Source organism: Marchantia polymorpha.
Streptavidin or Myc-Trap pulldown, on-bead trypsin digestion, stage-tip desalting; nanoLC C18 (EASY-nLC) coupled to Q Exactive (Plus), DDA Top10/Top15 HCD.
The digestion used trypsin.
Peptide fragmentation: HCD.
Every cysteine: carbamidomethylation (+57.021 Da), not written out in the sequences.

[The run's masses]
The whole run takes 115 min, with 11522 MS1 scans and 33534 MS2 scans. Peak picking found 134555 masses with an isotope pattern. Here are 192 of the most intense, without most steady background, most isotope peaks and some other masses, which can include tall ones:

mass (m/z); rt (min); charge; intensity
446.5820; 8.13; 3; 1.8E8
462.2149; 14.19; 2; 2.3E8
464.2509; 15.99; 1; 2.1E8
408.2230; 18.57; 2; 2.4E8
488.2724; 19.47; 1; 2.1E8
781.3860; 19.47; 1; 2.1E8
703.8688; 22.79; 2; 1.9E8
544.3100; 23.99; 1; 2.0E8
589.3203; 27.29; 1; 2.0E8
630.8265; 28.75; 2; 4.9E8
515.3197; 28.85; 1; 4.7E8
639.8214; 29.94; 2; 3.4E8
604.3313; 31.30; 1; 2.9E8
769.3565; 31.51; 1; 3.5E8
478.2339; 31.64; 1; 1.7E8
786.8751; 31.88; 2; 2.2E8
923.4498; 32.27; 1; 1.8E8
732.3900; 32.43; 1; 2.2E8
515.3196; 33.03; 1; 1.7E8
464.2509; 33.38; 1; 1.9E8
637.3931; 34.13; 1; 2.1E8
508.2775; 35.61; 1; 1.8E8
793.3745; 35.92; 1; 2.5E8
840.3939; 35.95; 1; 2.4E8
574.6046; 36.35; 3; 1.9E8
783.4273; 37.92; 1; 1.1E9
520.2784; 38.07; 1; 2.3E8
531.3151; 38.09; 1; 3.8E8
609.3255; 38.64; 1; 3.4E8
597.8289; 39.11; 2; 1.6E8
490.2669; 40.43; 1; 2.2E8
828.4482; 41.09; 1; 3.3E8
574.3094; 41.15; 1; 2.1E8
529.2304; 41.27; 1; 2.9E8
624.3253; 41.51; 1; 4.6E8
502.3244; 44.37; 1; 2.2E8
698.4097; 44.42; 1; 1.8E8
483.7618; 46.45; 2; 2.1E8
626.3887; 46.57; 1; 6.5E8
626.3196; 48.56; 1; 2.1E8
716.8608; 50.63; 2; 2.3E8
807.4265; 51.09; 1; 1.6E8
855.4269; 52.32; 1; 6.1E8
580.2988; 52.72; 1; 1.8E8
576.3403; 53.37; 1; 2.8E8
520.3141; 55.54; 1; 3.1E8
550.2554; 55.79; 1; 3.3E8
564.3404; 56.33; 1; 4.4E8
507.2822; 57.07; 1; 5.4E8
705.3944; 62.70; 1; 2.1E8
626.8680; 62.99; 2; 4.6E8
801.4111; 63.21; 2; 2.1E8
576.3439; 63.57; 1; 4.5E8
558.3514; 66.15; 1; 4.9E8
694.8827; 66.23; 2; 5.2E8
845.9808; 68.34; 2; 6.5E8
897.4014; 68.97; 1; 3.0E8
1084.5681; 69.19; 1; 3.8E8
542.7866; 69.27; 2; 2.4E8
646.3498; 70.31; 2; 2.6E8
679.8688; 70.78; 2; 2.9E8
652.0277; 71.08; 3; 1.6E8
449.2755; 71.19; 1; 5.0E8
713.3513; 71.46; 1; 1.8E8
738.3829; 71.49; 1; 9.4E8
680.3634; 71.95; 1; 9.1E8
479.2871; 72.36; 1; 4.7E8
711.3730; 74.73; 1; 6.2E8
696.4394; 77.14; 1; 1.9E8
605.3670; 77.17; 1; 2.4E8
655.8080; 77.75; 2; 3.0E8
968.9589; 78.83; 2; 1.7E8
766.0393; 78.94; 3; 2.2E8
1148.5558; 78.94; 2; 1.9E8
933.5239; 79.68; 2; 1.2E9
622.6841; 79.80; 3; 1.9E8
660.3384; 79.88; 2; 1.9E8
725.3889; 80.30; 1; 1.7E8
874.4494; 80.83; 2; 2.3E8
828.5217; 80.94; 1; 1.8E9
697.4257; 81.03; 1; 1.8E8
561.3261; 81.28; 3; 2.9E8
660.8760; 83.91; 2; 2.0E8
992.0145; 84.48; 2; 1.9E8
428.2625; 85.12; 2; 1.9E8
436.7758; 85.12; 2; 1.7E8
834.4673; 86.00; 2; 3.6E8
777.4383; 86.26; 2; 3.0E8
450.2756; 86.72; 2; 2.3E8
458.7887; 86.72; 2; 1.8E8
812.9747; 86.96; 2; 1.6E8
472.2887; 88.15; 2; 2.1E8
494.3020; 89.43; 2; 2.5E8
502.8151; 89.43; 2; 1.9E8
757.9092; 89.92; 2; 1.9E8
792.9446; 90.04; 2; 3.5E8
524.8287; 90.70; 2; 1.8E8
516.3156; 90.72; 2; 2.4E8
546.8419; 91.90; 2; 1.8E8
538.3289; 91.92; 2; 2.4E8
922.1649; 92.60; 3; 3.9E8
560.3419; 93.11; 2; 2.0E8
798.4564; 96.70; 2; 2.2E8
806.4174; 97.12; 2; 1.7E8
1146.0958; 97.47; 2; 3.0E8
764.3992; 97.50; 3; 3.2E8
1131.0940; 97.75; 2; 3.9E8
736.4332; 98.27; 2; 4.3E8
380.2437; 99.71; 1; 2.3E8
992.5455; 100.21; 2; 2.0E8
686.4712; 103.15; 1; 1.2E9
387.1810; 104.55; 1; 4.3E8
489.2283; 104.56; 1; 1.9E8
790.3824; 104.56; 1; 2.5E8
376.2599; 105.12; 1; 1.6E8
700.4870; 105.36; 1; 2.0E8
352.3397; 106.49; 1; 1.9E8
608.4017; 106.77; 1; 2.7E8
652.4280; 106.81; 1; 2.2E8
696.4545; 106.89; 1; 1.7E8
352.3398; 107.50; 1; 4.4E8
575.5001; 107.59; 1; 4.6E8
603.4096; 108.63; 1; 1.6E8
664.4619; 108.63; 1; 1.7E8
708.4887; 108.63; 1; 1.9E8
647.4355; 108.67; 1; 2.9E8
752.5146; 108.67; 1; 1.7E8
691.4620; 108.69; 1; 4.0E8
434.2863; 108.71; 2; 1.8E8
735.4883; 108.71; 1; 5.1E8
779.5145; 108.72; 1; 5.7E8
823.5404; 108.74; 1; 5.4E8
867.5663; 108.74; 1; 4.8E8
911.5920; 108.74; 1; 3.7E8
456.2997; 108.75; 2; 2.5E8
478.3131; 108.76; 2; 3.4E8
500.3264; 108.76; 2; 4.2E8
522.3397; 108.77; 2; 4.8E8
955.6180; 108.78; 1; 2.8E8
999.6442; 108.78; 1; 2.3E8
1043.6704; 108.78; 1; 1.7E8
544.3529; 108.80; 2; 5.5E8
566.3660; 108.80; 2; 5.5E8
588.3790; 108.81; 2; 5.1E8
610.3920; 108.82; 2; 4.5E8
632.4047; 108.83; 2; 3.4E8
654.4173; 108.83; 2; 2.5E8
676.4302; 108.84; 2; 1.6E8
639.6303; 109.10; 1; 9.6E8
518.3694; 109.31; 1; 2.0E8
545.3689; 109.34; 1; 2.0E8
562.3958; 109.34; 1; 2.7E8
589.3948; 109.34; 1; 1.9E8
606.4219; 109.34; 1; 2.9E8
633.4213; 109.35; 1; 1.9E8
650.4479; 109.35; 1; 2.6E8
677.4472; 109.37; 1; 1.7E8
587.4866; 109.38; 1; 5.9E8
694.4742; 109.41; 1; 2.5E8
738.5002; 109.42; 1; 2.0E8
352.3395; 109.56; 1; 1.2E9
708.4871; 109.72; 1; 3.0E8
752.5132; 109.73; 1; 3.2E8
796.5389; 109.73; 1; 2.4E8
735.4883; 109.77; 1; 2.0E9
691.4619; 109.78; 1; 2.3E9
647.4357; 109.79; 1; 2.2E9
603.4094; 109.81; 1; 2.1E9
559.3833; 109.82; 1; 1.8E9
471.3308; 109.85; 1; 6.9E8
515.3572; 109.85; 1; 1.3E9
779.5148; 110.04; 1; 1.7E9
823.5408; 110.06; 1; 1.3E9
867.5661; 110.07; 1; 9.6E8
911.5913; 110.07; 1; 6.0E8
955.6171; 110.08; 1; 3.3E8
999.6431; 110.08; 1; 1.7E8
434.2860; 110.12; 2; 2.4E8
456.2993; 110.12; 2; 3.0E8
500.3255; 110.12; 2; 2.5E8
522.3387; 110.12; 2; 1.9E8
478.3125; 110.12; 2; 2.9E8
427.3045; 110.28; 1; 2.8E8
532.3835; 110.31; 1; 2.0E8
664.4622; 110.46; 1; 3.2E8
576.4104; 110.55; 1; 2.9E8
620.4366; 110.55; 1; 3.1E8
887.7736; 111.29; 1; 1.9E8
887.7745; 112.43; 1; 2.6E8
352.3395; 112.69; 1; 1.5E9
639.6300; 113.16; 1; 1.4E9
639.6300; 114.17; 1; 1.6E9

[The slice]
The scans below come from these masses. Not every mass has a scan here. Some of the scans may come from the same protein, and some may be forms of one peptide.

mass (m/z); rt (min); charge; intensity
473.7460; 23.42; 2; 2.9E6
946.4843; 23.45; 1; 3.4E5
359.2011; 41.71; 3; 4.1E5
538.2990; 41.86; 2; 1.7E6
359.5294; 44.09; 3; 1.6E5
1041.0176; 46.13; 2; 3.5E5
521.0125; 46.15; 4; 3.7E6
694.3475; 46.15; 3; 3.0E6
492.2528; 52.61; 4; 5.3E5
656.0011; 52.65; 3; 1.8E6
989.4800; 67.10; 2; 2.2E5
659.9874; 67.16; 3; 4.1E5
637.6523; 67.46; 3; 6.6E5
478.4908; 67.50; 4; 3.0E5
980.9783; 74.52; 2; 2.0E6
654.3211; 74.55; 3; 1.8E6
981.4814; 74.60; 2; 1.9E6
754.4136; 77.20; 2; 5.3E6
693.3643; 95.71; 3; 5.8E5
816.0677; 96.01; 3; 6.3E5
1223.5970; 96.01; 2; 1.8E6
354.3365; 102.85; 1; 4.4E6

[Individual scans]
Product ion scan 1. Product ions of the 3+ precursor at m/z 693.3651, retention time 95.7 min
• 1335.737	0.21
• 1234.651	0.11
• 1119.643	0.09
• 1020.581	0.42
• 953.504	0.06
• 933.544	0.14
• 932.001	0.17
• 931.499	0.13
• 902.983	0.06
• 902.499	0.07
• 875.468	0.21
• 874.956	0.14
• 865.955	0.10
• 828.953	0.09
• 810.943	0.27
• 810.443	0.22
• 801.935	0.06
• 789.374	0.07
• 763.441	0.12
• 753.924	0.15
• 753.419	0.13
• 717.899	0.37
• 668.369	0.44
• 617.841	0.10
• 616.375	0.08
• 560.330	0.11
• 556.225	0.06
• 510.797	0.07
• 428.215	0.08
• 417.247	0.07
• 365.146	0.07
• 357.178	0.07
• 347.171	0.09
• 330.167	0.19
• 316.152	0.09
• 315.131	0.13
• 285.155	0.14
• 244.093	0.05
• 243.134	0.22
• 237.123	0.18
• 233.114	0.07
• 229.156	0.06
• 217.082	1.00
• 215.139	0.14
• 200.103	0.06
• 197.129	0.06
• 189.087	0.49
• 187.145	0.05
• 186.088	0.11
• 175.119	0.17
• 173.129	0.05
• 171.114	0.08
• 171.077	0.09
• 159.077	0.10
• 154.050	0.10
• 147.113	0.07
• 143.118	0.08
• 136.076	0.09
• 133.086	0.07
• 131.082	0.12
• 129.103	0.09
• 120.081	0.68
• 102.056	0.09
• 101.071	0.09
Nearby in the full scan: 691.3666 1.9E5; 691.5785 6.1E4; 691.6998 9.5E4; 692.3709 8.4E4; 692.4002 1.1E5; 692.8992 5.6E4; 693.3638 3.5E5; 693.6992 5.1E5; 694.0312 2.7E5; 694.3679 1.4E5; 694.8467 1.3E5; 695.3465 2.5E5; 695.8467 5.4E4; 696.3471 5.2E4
Peak labels:
y1 +R: 175.119
y3 +LE: 417.247
y5 +AK: 616.375
y6 +F: 763.441
y8 +GL: 933.544
y9 +S: 1020.581
y9²⁺: 510.797
y10 +V: 1119.643
y10²⁺: 560.330
y11²⁺ +D: 617.841
y12 +T: 1335.737
y12²⁺: 668.369
y13²⁺ +V: 717.899
y14²⁺ +A: 753.419
y15²⁺ +N: 810.443
y16²⁺ +E: 874.956
y17²⁺ +L: 931.499
b2 +SE: 217.082
b3 +L: 330.167
y15-NH3²⁺: 801.935
y16-H2O²⁺: 865.955
b5-NH3: 556.225
a2: 189.087
int AV-CO: 143.118
int AV: 171.114
int NA: 186.088
int EL-CO: 215.139
int EL: 243.134
int EN: 244.093
int NAV: 285.155
int ENA: 315.131
int VTD: 316.152
int LEN: 357.178
int LENA: 428.215
imm. E: 102.056
imm. F: 120.081
y14²⁺+i: 753.924
y15²⁺+i: 810.943
y17²⁺+i: 932.001
Likeliest peptide: SELENAVTDVSGLFAKLER (99%)
Source protein: Kinesin motor domain-containing protein (AXG93_4413s1040, A0A176W369)

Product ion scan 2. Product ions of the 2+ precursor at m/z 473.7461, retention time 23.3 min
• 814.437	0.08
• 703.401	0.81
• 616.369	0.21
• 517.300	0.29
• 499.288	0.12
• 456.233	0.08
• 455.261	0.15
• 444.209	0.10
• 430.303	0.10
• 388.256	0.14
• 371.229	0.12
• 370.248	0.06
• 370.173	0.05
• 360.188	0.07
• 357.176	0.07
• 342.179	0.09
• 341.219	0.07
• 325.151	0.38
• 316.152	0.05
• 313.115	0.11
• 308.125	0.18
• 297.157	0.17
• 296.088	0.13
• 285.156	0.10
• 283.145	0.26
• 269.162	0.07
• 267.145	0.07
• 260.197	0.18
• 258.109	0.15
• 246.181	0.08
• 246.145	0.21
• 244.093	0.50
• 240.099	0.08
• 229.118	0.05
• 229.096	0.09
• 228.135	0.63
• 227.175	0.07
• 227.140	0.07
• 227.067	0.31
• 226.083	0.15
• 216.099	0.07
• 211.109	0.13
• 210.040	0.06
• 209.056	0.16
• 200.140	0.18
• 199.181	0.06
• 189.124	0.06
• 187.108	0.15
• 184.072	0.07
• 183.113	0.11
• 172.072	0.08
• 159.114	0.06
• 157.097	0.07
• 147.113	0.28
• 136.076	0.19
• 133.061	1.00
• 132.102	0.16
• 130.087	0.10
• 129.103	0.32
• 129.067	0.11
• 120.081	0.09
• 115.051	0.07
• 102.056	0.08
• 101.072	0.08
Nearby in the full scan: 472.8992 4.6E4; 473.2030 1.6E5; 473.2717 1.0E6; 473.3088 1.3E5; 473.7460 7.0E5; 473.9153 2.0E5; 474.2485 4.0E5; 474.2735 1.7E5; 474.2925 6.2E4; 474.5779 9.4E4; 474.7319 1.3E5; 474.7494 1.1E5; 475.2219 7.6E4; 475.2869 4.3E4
Peak labels:
y1 +K: 147.113
y2 +L: 260.197
y3 +Q: 388.256
y4 +E: 517.300
y5 +V: 616.369
y6 +S: 703.401
b2 +DQ: 244.093
y1-H2O: 129.103
y1-NH3: 130.087
y3-H2O: 370.248
y3-NH3: 371.229
y4-H2O: 499.288
y7-NH3: 814.437
b2-H2O: 226.083
b2-NH3: 227.067
b3-H2O: 313.115
a2: 216.099
int SVE: 316.152
int VEQ: 357.176
int QSVE: 444.209
imm. Q: 101.072
imm. E: 102.056
Likeliest peptide: DQSVEQLK (99%)
Source protein: Kinesin motor domain-containing protein (AXG93_4413s1040, A0A176W369)

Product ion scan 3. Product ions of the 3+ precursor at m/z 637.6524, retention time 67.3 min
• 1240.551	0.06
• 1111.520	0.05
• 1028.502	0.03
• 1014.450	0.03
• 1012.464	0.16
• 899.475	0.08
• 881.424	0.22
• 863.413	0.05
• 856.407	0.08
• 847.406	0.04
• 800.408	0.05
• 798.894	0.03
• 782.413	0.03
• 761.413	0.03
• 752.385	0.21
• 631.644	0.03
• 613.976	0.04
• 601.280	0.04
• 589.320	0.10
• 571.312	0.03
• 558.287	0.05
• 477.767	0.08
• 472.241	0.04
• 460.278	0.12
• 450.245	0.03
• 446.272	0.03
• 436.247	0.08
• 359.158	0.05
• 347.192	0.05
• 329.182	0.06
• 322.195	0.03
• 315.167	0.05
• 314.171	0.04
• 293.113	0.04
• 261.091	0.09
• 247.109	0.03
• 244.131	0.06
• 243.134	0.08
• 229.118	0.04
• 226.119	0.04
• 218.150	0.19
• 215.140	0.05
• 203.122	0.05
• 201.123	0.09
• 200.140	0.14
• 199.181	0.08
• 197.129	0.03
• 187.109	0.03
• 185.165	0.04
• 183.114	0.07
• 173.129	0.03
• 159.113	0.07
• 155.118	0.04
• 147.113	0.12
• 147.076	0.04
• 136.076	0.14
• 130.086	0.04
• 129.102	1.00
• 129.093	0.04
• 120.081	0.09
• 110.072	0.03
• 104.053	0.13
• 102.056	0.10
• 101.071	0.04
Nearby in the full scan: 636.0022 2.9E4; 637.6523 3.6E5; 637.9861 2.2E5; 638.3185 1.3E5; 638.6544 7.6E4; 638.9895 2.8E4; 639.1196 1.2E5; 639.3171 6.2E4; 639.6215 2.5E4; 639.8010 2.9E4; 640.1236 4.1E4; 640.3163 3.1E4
Peak labels:
y1 +K: 147.113
y2 +A: 218.150
y3 +E: 347.192
y4 +L: 460.278
y5 +E: 589.320
y6 +Y: 752.385
y7 +E: 881.424
y8 +M: 1012.464
y9 +V: 1111.520
y13²⁺: 798.894
y14²⁺ +D: 856.407
y15³⁺ +K: 613.976
b2 +AK: 200.140
b3 +D: 315.167
b5 +DK: 558.287
b7 +IE: 800.408
b8 +V: 899.475
b8²⁺: 450.245
b14²⁺: 847.406
y1-H2O: 129.102
y1-NH3: 130.086
y2-NH3: 201.123
y3-H2O: 329.182
y5-H2O: 571.312
y7-H2O: 863.413
b2-NH3: 183.114
b7-H2O: 782.413
parent-H2O³⁺: 631.644
int IE-CO: 215.140
int EV: 229.118
int IE: 243.134
int KD: 244.131
int ME: 261.091
int EY: 293.113
int LEA: 314.171
int KDD: 359.158
int DDKI: 472.241
imm. E: 102.056
imm. M: 104.053
imm. Y: 136.076
Likeliest peptide: AKDDKIEVMEYELEAK (99%)
Source protein: Kinesin motor domain-containing protein (AXG93_4413s1040, A0A176W369)

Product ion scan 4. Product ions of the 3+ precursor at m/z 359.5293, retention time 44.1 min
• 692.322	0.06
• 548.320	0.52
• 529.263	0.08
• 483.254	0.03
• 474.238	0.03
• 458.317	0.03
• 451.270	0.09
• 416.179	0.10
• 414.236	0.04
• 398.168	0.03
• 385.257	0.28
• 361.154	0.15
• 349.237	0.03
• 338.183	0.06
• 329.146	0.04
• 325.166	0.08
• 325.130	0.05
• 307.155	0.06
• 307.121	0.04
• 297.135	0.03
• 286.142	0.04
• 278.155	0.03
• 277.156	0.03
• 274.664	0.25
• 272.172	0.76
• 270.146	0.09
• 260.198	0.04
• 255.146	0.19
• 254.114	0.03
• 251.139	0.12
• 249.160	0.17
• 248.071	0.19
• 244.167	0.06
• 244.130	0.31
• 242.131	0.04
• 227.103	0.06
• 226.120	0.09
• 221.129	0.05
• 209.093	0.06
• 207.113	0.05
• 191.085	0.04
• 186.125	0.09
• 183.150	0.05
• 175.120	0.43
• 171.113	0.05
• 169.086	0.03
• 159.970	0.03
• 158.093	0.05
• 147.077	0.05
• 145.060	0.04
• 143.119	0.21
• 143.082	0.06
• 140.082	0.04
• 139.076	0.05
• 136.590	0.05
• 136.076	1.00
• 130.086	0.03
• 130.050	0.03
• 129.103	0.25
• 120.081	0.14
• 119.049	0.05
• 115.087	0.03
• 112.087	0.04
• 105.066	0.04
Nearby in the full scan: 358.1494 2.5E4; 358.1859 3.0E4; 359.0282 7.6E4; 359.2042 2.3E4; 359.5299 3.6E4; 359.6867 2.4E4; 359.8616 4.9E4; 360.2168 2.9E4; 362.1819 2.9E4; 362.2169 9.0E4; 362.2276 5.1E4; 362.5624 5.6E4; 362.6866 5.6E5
Peak labels:
y1 +R: 175.120
y2 +P: 272.172
y2²⁺: 136.590
y3 +L: 385.257
y4 +Y: 548.320
y4²⁺: 274.664
b2 +DK: 244.130
b4 +N(+0.98)G: 416.179
b5 +I: 529.263
b6 +Y: 692.322
y1-NH3: 158.093
y2-NH3: 255.146
b2-H2O: 226.120
b2-NH3: 227.103
b4-H2O: 398.168
int GI-CO: 143.119
int GI: 171.113
int IY-CO: 249.160
int IY: 277.156
int N(+0.98)GI: 286.142
int KN(+0.98)GI: 414.236
imm. R-NH3: 112.087
imm. Y: 136.076
Likeliest peptide: DKN(+0.98)GIYLPR (95%)
Source protein: Kinesin motor domain-containing protein (AXG93_4413s1040, A0A176W369)

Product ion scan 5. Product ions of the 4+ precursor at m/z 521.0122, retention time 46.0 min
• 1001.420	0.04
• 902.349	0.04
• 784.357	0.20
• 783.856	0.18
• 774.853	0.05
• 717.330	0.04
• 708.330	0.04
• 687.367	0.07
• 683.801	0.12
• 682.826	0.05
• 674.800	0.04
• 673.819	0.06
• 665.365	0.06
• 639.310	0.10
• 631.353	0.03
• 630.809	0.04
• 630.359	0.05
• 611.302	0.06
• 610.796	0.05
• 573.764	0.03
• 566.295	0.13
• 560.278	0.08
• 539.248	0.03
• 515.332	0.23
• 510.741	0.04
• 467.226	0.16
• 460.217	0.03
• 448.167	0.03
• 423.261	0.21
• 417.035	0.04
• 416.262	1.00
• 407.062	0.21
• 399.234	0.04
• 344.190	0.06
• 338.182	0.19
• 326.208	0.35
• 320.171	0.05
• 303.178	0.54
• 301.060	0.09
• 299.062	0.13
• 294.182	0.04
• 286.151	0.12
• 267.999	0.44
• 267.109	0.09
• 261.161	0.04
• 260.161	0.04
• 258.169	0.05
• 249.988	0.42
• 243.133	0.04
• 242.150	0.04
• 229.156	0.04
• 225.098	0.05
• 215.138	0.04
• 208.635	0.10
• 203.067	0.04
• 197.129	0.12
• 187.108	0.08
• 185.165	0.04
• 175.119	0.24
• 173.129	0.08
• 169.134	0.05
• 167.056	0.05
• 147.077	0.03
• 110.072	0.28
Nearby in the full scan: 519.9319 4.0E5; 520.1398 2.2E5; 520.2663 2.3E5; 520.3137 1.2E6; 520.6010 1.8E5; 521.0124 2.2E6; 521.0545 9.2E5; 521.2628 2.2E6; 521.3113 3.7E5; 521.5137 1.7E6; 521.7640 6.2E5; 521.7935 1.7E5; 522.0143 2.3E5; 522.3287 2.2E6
Peak labels:
y1 +R: 175.119
y2 +Q: 303.178
y3 +L: 416.262
y3²⁺: 208.635
y4 +V: 515.332
y4²⁺: 258.169
y5 +D: 630.359
b3 +SLH: 338.182
b4 +E: 467.226
b5 +V: 566.295
b6 +V: 665.365
b10²⁺: 560.278
b11²⁺ +T: 610.796
b12²⁺ +G: 639.310
b13²⁺ +S: 682.826
b15²⁺ +SD: 783.856
y2-NH3: 286.151
y3-NH3: 399.234
b3-H2O: 320.171
b13-H2O²⁺: 673.819
b15-H2O²⁺: 774.853
a2: 173.129
int VS: 187.108
int SD: 203.067
int LQ: 242.150
int HE: 267.109
imm. H: 110.072
b11²⁺+i: 611.302
b15²⁺+i: 784.357
Likeliest peptide: SLHEVVSTHETGSSDVLQR (99%)
Source protein: Kinesin motor domain-containing protein (AXG93_4413s1040, A0A176W369)

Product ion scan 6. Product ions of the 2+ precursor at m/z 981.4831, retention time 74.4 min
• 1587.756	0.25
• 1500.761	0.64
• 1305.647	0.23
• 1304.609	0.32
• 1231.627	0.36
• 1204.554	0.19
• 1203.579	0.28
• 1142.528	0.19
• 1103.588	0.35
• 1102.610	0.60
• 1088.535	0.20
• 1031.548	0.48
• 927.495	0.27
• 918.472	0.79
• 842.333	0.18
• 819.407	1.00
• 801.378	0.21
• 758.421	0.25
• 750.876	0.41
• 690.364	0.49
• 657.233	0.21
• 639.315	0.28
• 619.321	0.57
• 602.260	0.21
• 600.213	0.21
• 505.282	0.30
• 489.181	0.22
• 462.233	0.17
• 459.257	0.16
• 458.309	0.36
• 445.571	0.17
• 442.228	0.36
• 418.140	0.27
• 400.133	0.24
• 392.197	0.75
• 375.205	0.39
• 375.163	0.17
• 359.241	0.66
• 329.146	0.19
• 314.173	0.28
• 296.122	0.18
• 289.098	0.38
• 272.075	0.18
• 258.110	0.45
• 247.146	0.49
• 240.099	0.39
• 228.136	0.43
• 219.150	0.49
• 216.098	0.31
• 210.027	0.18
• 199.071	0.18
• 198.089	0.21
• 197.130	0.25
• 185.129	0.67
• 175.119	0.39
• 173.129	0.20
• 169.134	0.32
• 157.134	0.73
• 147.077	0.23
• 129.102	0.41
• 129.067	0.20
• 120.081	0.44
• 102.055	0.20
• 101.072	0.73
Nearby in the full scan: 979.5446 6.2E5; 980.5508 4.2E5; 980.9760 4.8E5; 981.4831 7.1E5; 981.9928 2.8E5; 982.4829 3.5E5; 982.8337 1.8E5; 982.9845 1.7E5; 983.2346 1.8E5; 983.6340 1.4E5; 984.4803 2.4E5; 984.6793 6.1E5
Peak labels:
y3 +NMK: 392.197
y4 +I: 505.282
y5 +N: 619.321
y6 +A: 690.364
y7 +E: 819.407
y8 +V: 918.472
y9 +L: 1031.548
y10 +A: 1102.610
y11 +E: 1231.627
b2 +AL: 185.129
b3 +E: 314.173
b4 +Q: 442.228
b5 +C: 602.260
b10: 1142.528
y1-H2O: 129.102
y3-NH3: 375.163
y7-H2O: 801.378
b7-NH3: 842.333
a2: 157.134
int QEA: 329.146
int EQC: 418.140
int CQEA: 489.181
imm. Q: 101.072
imm. E: 102.055
Likeliest peptide: ALEQCQEALVEANINMK picked at isotope +1 (99%)
Source protein: Kinesin motor domain-containing protein (AXG93_4413s1040, A0A176W369)

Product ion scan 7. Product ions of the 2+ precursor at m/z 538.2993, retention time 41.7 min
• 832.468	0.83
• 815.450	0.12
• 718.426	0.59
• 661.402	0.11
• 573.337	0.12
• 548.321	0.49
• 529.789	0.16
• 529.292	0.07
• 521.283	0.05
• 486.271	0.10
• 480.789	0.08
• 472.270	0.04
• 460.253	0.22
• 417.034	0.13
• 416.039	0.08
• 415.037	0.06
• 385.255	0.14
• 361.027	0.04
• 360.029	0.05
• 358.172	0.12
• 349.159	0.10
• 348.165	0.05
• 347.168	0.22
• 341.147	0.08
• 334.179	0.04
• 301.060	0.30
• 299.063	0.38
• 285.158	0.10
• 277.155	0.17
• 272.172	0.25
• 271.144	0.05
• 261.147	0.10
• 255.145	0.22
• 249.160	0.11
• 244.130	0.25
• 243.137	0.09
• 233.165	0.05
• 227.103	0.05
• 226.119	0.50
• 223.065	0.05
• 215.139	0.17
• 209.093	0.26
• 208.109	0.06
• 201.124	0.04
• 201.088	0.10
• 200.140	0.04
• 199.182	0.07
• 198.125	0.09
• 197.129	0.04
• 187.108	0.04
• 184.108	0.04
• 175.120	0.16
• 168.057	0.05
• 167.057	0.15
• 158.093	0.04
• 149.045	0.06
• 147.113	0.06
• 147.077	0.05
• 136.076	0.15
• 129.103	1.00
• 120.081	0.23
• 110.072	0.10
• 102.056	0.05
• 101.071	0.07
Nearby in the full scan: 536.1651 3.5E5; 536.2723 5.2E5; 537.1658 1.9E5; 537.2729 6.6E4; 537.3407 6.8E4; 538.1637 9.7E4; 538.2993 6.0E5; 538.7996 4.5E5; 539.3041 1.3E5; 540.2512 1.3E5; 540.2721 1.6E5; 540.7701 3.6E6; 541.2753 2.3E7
Relative to scan 4, this peptide measures about 0.98 Da lighter. Recurring here: that scan's b2, y1, y2, y3 and y4.
Peak labels:
y1 +R: 175.120
y2 +P: 272.172
y3 +L: 385.255
y4 +Y: 548.321
y5 +I: 661.402
y6 +G: 718.426
y7 +N: 832.468
y8²⁺ +K: 480.789
b2 +DK: 244.130
b3 +N: 358.172
y1-NH3: 158.093
y2-NH3: 255.145
y7-NH3: 815.450
y8-NH3²⁺: 472.270
b2-H2O: 226.119
b2-NH3: 227.103
b3-NH3: 341.147
parent-H2O²⁺: 529.292
parent-NH3²⁺: 529.789
int IY-CO: 249.160
int IY: 277.155
int NGI: 285.158
int GIY: 334.179
imm. Y: 136.076
Likeliest peptide: DKNGIYLPR (99%)
Source protein: Kinesin motor domain-containing protein (AXG93_4413s1040, A0A176W369)

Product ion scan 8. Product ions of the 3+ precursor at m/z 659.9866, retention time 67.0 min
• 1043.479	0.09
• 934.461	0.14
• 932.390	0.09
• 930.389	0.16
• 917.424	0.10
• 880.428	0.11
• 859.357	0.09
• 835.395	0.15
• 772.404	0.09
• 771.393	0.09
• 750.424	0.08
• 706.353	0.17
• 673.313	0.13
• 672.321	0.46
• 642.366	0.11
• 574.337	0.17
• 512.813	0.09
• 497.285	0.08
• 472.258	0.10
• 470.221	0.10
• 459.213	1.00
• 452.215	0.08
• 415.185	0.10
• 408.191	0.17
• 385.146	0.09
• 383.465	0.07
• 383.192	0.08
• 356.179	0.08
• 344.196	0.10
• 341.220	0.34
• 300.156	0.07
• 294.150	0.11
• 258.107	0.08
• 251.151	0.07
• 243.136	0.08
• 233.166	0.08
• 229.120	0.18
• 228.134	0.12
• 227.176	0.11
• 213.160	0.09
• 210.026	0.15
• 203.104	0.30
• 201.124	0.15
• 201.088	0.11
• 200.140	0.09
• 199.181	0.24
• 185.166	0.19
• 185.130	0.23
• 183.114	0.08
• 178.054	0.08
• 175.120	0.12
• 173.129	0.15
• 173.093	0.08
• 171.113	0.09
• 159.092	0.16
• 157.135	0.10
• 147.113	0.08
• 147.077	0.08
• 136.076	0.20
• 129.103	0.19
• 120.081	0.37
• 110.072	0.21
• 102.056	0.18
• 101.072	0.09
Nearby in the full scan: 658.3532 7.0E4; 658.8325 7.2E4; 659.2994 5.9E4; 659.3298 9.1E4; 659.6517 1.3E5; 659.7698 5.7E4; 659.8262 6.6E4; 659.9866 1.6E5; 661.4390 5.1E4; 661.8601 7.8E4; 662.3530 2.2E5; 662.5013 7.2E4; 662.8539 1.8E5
Peak labels:
y1 +K: 147.113
y2 +M(+15.99): 294.150
y3 +N: 408.191
y6 +ANI: 706.353
y7 +E: 835.395
y8 +V: 934.461
b2 +AL: 185.130
b7: 859.357
b8 +A: 930.389
b9 +L: 1043.479
y1-H2O: 129.103
y7-CH4SO: 771.393
y8-NH3: 917.424
a2: 157.135
imm. Q: 101.072
imm. E: 102.056
Likeliest peptide: ALEQCQEALVEANINM(+15.99)K picked at isotope +1 (99%)
Source protein: Kinesin motor domain-containing protein (AXG93_4413s1040, A0A176W369)

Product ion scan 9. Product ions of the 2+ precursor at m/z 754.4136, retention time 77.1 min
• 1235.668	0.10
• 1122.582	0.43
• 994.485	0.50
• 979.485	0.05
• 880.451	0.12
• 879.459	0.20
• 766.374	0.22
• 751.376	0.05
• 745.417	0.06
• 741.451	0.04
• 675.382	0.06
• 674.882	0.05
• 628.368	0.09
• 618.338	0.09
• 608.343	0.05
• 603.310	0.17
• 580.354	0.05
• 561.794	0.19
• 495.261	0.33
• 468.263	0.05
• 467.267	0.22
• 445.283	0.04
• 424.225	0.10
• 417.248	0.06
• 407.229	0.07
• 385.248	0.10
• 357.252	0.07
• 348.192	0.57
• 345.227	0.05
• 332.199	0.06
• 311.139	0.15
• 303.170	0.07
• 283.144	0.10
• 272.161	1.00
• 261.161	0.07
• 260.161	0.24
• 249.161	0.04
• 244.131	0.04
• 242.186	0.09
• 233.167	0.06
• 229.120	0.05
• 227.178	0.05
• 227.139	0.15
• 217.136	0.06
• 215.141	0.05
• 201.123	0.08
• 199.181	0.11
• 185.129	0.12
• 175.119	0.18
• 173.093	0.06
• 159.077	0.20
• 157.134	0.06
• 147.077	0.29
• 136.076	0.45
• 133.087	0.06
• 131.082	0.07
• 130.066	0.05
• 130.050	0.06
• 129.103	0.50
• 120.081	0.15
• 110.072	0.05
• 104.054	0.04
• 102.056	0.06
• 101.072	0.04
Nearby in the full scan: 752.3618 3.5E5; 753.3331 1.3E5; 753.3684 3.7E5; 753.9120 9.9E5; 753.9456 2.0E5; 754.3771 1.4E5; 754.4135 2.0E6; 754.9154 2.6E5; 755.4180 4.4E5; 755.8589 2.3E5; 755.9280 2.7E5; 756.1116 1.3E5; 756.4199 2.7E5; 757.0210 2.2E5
Peak labels:
y1 +R: 175.119
y3 +IE: 417.248
y5 +GE: 603.310
y6 +Y: 766.374
y7 +L: 879.459
y8 +D: 994.485
y9 +K: 1122.582
y9²⁺: 561.794
y10 +I: 1235.668
y10²⁺: 618.338
y11²⁺ +L: 674.882
b2 +SA: 159.077
b3 +L: 272.161
b4 +I: 385.248
b6 +KD: 628.368
b7 +L: 741.451
a2: 131.082
a4: 357.252
int AL-CO: 157.134
int AL: 185.129
int LI-CO: 199.181
int DL-CO: 201.123
int LI: 227.178
int DL: 229.120
int IK: 242.186
int KD: 244.131
imm. E: 102.056
imm. Y: 136.076
y11²⁺+i: 675.382
Likeliest peptide: SALIKDLYGEIER picked at isotope +1 (99%)
Source protein: Kinesin motor domain-containing protein (AXG93_4413s1040, A0A176W369)

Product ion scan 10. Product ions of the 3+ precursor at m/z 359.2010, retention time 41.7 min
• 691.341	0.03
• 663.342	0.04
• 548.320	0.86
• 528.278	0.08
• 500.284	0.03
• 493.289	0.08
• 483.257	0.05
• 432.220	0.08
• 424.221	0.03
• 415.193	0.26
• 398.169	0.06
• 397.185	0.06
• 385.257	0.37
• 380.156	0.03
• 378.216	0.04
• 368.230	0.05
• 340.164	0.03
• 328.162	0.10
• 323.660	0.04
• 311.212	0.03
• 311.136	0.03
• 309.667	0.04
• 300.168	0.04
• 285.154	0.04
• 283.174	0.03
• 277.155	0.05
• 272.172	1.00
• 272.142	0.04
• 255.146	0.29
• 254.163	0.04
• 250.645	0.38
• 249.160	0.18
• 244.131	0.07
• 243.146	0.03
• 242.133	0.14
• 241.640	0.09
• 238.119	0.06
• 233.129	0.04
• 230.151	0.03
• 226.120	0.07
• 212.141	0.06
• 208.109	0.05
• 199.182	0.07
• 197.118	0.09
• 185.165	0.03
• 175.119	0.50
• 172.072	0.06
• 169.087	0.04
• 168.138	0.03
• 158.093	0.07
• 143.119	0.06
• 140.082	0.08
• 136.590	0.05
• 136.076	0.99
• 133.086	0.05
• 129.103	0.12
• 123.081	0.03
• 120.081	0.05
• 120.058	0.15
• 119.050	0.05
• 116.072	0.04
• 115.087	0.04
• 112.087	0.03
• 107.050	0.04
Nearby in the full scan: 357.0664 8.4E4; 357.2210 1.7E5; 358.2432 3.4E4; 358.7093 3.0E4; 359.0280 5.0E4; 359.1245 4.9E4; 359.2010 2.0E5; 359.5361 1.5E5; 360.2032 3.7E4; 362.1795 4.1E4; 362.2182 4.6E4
Same neutral mass as scan 7, at another charge and at about the same time. The peaks in common include that scan's b2, y1, y2, y3 and y4.
Peak labels:
y1 +R: 175.119
y2 +P: 272.172
y2²⁺: 136.590
y3 +L: 385.257
y4 +Y: 548.320
b2 +DK: 244.131
b4 +NG: 415.193
b5 +I: 528.278
b6 +Y: 691.341
y1-NH3: 158.093
y2-H2O: 254.163
y2-NH3: 255.146
y3-NH3: 368.230
b2-H2O: 226.120
b3-H2O: 340.164
b4-H2O: 397.185
b4-NH3: 398.169
a5: 500.284
a6: 663.342
int NG: 172.072
int KN: 243.146
int IY-CO: 249.160
int IY: 277.155
int NGI: 285.154
int KNG: 300.168
imm. R-NH3: 112.087
imm. Y: 136.076
Likeliest peptide: DKNGIYLPR (99%)
Source protein: Kinesin motor domain-containing protein (AXG93_4413s1040, A0A176W369)

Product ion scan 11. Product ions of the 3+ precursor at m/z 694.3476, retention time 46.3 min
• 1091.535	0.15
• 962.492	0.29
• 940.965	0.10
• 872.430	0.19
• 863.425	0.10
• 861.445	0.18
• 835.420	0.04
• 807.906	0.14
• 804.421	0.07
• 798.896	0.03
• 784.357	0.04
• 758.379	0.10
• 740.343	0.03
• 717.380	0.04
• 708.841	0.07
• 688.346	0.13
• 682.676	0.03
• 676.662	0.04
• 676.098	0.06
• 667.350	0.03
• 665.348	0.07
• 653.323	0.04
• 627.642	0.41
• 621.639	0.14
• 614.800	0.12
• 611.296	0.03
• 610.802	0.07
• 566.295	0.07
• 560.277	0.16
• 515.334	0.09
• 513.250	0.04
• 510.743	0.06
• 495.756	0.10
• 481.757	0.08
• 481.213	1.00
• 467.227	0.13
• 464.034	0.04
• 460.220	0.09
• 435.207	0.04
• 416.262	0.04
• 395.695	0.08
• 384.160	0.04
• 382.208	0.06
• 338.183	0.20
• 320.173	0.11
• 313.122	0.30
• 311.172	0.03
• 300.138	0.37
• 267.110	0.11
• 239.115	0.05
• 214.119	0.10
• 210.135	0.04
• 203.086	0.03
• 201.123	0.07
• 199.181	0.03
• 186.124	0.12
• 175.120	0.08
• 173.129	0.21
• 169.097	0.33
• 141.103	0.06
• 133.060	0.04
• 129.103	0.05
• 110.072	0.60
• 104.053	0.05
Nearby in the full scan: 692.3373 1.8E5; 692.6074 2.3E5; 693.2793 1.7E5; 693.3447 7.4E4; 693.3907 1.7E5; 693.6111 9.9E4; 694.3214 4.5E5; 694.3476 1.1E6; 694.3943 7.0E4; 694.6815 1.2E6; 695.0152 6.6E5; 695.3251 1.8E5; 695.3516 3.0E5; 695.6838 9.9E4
Same neutral mass as scan 5, in a different charge state and at about the same time. The peaks in common include scan 5's b3, b4, b5, b10²⁺, b11²⁺, y1, y3 and y4.
Peak labels:
y1 +R: 175.120
y3 +LQ: 416.262
y4 +V: 515.334
y7 +SSD: 804.421
y8 +G: 861.445
y9 +T: 962.492
y9²⁺: 481.757
y10 +E: 1091.535
y11²⁺ +H: 614.800
y13²⁺ +ST: 708.841
y14²⁺ +V: 758.379
y15²⁺ +V: 807.906
y16²⁺ +E: 872.430
y17²⁺ +H: 940.965
y17³⁺: 627.642
b2 +SL: 201.123
b3 +H: 338.183
b4 +E: 467.227
b5 +V: 566.295
b9²⁺: 495.756
b10²⁺ +E: 560.277
b11²⁺ +T: 610.802
y15-H2O²⁺: 798.896
y16-H2O²⁺: 863.425
b3-H2O: 320.173
a2: 173.129
parent-H2O³⁺: 688.346
int TH: 239.115
int HE: 267.110
imm. H: 110.072
Likeliest peptide: SLHEVVSTHETGSSDVLQR (99%)
Source protein: Kinesin motor domain-containing protein (AXG93_4413s1040, A0A176W369)

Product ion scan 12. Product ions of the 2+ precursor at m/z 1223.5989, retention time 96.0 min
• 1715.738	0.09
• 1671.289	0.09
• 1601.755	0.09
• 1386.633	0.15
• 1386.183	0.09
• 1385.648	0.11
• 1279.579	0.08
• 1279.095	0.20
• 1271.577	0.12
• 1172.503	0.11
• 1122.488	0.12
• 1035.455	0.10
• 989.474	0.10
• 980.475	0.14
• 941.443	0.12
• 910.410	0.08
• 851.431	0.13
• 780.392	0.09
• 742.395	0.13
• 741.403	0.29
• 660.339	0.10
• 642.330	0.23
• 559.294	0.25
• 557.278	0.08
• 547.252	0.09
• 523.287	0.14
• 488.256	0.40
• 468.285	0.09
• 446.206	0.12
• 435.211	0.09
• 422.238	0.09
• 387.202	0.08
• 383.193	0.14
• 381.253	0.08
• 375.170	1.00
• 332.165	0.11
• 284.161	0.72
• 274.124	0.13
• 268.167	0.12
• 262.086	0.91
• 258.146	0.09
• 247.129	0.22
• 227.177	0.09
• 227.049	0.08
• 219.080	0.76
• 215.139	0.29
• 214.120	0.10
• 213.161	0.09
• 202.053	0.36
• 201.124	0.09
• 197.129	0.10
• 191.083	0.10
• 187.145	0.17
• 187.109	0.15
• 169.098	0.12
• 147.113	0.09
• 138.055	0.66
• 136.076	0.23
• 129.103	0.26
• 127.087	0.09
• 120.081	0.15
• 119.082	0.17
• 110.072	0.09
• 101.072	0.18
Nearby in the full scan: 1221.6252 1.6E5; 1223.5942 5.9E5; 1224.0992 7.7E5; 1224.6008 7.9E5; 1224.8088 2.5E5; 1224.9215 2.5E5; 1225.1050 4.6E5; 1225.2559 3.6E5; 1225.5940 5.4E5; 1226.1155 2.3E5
Peak labels:
y2 +LD: 247.129
y4 +ST: 435.211
b2 +TC: 262.086
b3 +I: 375.170
b4 +I: 488.256
b5 +A: 559.294
b6 +T: 660.339
b6-H2O: 642.330
b7-H2O: 741.403
int VSP: 284.161
imm. H: 110.072
Likeliest peptide: TCIIATVSPSVHCLEETLSTLD (85%); else other (15%)
Source protein: Kinesin motor domain-containing protein (AXG93_4413s1040, A0A176W369)

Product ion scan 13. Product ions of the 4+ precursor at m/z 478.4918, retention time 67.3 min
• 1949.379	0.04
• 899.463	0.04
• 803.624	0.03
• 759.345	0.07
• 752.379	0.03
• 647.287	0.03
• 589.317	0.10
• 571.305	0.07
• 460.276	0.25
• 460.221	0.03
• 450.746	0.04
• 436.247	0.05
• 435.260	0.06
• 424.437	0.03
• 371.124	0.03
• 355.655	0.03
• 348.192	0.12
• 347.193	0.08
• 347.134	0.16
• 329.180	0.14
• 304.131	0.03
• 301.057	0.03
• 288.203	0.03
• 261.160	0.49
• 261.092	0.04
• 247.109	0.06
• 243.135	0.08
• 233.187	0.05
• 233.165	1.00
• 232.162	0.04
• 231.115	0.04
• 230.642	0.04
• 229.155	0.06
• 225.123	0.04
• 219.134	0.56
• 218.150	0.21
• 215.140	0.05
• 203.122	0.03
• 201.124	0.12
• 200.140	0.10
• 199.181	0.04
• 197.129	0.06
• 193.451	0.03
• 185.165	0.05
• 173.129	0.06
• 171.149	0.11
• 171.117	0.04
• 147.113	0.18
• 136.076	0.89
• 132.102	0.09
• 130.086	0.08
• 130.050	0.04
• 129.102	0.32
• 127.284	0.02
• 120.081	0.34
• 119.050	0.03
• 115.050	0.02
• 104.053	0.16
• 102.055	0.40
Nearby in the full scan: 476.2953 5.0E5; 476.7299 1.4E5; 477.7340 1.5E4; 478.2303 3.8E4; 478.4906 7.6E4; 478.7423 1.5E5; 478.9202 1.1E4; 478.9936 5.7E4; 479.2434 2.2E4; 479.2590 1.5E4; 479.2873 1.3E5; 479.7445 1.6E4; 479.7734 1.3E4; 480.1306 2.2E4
Same neutral mass as scan 3, in a different charge state and at about the same time. The peaks in common include scan 3's b2, y1, y2, y3, y4, y5 and y6.
Peak labels:
y1 +K: 147.113
y2 +A: 218.150
y3 +E: 347.193
y4 +L: 460.276
y4²⁺: 230.642
y5 +E: 589.317
y6 +Y: 752.379
b2 +AK: 200.140
y1-H2O: 129.102
y1-NH3: 130.086
y2-NH3: 201.124
y3-H2O: 329.180
y5-H2O: 571.305
imm. E: 102.055
imm. M: 104.053
imm. Y: 136.076
Likeliest peptide: AKDDKIEVMEYELEAK (90%)
Source protein: Kinesin motor domain-containing protein (AXG93_4413s1040, A0A176W369)

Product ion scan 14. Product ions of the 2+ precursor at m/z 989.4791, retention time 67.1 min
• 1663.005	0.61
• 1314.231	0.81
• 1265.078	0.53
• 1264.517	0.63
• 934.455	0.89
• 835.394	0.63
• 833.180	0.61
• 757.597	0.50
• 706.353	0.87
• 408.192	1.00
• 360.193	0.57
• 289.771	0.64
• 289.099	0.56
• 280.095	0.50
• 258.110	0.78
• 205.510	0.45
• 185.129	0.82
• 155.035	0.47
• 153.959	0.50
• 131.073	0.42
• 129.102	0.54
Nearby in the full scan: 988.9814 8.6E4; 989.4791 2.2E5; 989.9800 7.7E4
Peak labels:
y3 +NM(+15.99)K: 408.192
y6 +ANI: 706.353
y7 +E: 835.394
y8 +V: 934.455
b2 +AL: 185.129
y1-H2O: 129.102
Likeliest peptide: ALEQCQEALVEANINM(+15.99)K picked at isotope +1 (90%)
Source protein: Kinesin motor domain-containing protein (AXG93_4413s1040, A0A176W369)

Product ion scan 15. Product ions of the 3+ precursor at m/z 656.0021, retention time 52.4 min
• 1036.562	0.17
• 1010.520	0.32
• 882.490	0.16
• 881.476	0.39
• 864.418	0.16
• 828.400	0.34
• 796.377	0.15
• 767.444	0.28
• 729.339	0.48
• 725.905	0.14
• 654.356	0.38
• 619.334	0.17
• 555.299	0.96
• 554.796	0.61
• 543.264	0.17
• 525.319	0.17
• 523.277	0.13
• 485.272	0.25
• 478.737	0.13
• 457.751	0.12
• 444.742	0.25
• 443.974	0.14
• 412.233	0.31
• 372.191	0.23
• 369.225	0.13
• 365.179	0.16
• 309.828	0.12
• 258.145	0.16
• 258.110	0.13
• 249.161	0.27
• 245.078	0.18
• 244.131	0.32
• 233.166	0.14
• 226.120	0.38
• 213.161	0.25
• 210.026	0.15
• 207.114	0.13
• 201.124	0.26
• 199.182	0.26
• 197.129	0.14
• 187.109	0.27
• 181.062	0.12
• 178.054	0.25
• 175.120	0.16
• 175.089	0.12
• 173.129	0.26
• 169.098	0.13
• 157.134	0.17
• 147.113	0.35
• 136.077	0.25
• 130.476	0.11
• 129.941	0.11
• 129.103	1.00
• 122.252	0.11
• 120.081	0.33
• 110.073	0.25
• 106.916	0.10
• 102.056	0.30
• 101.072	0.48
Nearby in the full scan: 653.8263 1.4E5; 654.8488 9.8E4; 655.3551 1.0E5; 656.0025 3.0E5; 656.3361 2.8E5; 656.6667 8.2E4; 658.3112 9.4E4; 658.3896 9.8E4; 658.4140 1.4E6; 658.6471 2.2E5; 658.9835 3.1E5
Peak labels:
y1 +K: 147.113
y3 +HQ: 412.233
y4 +I: 525.319
y5 +E: 654.356
y6 +L: 767.444
y7 +N: 881.476
y8 +E: 1010.520
y10²⁺ +VQ: 619.334
b2 +DK: 244.131
b3 +Q: 372.191
b4 +I: 485.272
b6 +ED: 729.339
b6²⁺: 365.179
b7 +V: 828.400
b8²⁺ +Q: 478.737
b9²⁺ +E: 543.264
y1-H2O: 129.103
y2-NH3: 258.145
b2-H2O: 226.120
imm. Q: 101.072
imm. E: 102.056
imm. H: 110.073
Likeliest peptide: DKQIEDVQENLEIHQK (99%)
Source protein: Kinesin motor domain-containing protein (AXG93_4413s1040, A0A176W369)

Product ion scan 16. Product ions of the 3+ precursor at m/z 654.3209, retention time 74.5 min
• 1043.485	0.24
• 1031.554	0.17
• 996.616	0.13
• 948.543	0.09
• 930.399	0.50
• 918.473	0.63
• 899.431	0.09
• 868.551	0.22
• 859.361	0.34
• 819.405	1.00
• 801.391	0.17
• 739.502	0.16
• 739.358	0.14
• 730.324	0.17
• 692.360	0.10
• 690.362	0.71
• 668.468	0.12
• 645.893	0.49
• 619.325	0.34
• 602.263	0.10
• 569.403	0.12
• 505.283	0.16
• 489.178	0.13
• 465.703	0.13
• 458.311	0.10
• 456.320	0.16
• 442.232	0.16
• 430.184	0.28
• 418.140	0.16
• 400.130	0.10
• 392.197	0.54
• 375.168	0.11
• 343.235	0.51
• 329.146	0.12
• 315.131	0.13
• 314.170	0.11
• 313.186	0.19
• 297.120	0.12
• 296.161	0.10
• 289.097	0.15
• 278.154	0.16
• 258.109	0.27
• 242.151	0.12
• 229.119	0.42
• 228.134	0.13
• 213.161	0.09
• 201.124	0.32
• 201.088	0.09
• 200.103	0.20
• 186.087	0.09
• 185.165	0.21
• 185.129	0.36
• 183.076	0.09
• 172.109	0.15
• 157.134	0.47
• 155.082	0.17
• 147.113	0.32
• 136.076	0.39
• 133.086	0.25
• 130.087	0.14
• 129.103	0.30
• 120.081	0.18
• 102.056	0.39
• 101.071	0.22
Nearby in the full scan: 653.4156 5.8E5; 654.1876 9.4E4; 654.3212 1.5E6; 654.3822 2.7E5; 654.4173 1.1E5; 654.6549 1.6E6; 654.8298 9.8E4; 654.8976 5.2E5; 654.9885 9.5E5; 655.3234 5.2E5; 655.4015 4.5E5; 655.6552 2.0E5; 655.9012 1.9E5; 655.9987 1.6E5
Peak labels:
y1 +K: 147.113
y2 +M: 278.154
y3 +N: 392.197
y4 +I: 505.283
y5 +N: 619.325
y6 +A: 690.362
y7 +E: 819.405
y8 +V: 918.473
y9 +L: 1031.554
b2 +AL: 185.129
b3 +E: 314.170
b4 +Q: 442.232
b5 +C: 602.263
b6 +Q: 730.324
b7 +E: 859.361
b8 +A: 930.399
b9 +L: 1043.485
y1-H2O: 129.103
y1-NH3: 130.087
y3-NH3: 375.168
y7-H2O: 801.391
b3-H2O: 296.161
a2: 157.134
int EA-H2O: 183.076
int LV-CO: 185.165
int AN: 186.087
int EA: 201.088
int VE-CO: 201.124
int LV: 213.161
int NI: 228.134
int VE: 229.119
int EQ: 258.109
int QC: 289.097
int EAN-H2O: 297.120
int EAN: 315.131
int QEA: 329.146
int EQC-H2O: 400.130
int EQC: 418.140
int CQEA: 489.178
imm. Q: 101.071
imm. E: 102.056
Likeliest peptide: ALEQCQEALVEANINMK (99%)
Source protein: Kinesin motor domain-containing protein (AXG93_4413s1040, A0A176W369)

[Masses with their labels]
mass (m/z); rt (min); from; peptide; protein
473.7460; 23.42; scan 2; DQSVEQLK; Kinesin motor domain-containing protein (A0A176W369)
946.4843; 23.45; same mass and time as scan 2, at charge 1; DQSVEQLK; Kinesin motor domain-containing protein (A0A176W369)
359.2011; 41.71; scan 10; DKNGIYLPR; Kinesin motor domain-containing protein (A0A176W369)
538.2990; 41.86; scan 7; DKNGIYLPR; Kinesin motor domain-containing protein (A0A176W369)
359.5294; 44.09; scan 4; DKN(+0.98)GIYLPR; Kinesin motor domain-containing protein (A0A176W369)
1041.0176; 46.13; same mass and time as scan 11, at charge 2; SLHEVVSTHETGSSDVLQR; Kinesin motor domain-containing protein (A0A176W369)
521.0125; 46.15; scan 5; SLHEVVSTHETGSSDVLQR; Kinesin motor domain-containing protein (A0A176W369)
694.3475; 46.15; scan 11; SLHEVVSTHETGSSDVLQR; Kinesin motor domain-containing protein (A0A176W369)
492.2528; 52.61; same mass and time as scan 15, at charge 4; DKQIEDVQENLEIHQK; Kinesin motor domain-containing protein (A0A176W369)
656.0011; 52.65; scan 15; DKQIEDVQENLEIHQK; Kinesin motor domain-containing protein (A0A176W369)
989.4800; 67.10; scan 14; ALEQCQEALVEANINM(+15.99)K picked at isotope +1; Kinesin motor domain-containing protein (A0A176W369)
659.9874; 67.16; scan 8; ALEQCQEALVEANINM(+15.99)K picked at isotope +1; Kinesin motor domain-containing protein (A0A176W369)
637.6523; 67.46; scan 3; AKDDKIEVMEYELEAK; Kinesin motor domain-containing protein (A0A176W369)
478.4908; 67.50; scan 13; AKDDKIEVMEYELEAK; Kinesin motor domain-containing protein (A0A176W369)
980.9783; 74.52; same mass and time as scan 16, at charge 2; ALEQCQEALVEANINMK; Kinesin motor domain-containing protein (A0A176W369)
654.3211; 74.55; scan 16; ALEQCQEALVEANINMK; Kinesin motor domain-containing protein (A0A176W369)
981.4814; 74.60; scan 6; ALEQCQEALVEANINMK picked at isotope +1; Kinesin motor domain-containing protein (A0A176W369)
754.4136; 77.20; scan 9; SALIKDLYGEIER picked at isotope +1; Kinesin motor domain-containing protein (A0A176W369)
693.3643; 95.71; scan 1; SELENAVTDVSGLFAKLER; Kinesin motor domain-containing protein (A0A176W369)
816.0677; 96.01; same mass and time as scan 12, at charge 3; TCIIATVSPSVHCLEETLSTLD; Kinesin motor domain-containing protein (A0A176W369)
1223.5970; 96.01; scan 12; TCIIATVSPSVHCLEETLSTLD; Kinesin motor domain-containing protein (A0A176W369)
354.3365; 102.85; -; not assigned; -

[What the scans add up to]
- Scans 1, 2, 3, 4, 5, 6, 7, 8, 9, 10, 11, 12, 13, 14, 15 and 16: 9 peptides of Kinesin motor domain-containing protein (AXG93_4413s1040, A0A176W369). These scans cover residues 328-349, 370-382, 392-400, 412-443, 458-474, 506-524, 580-587 and 603-621 of its 1016 residues.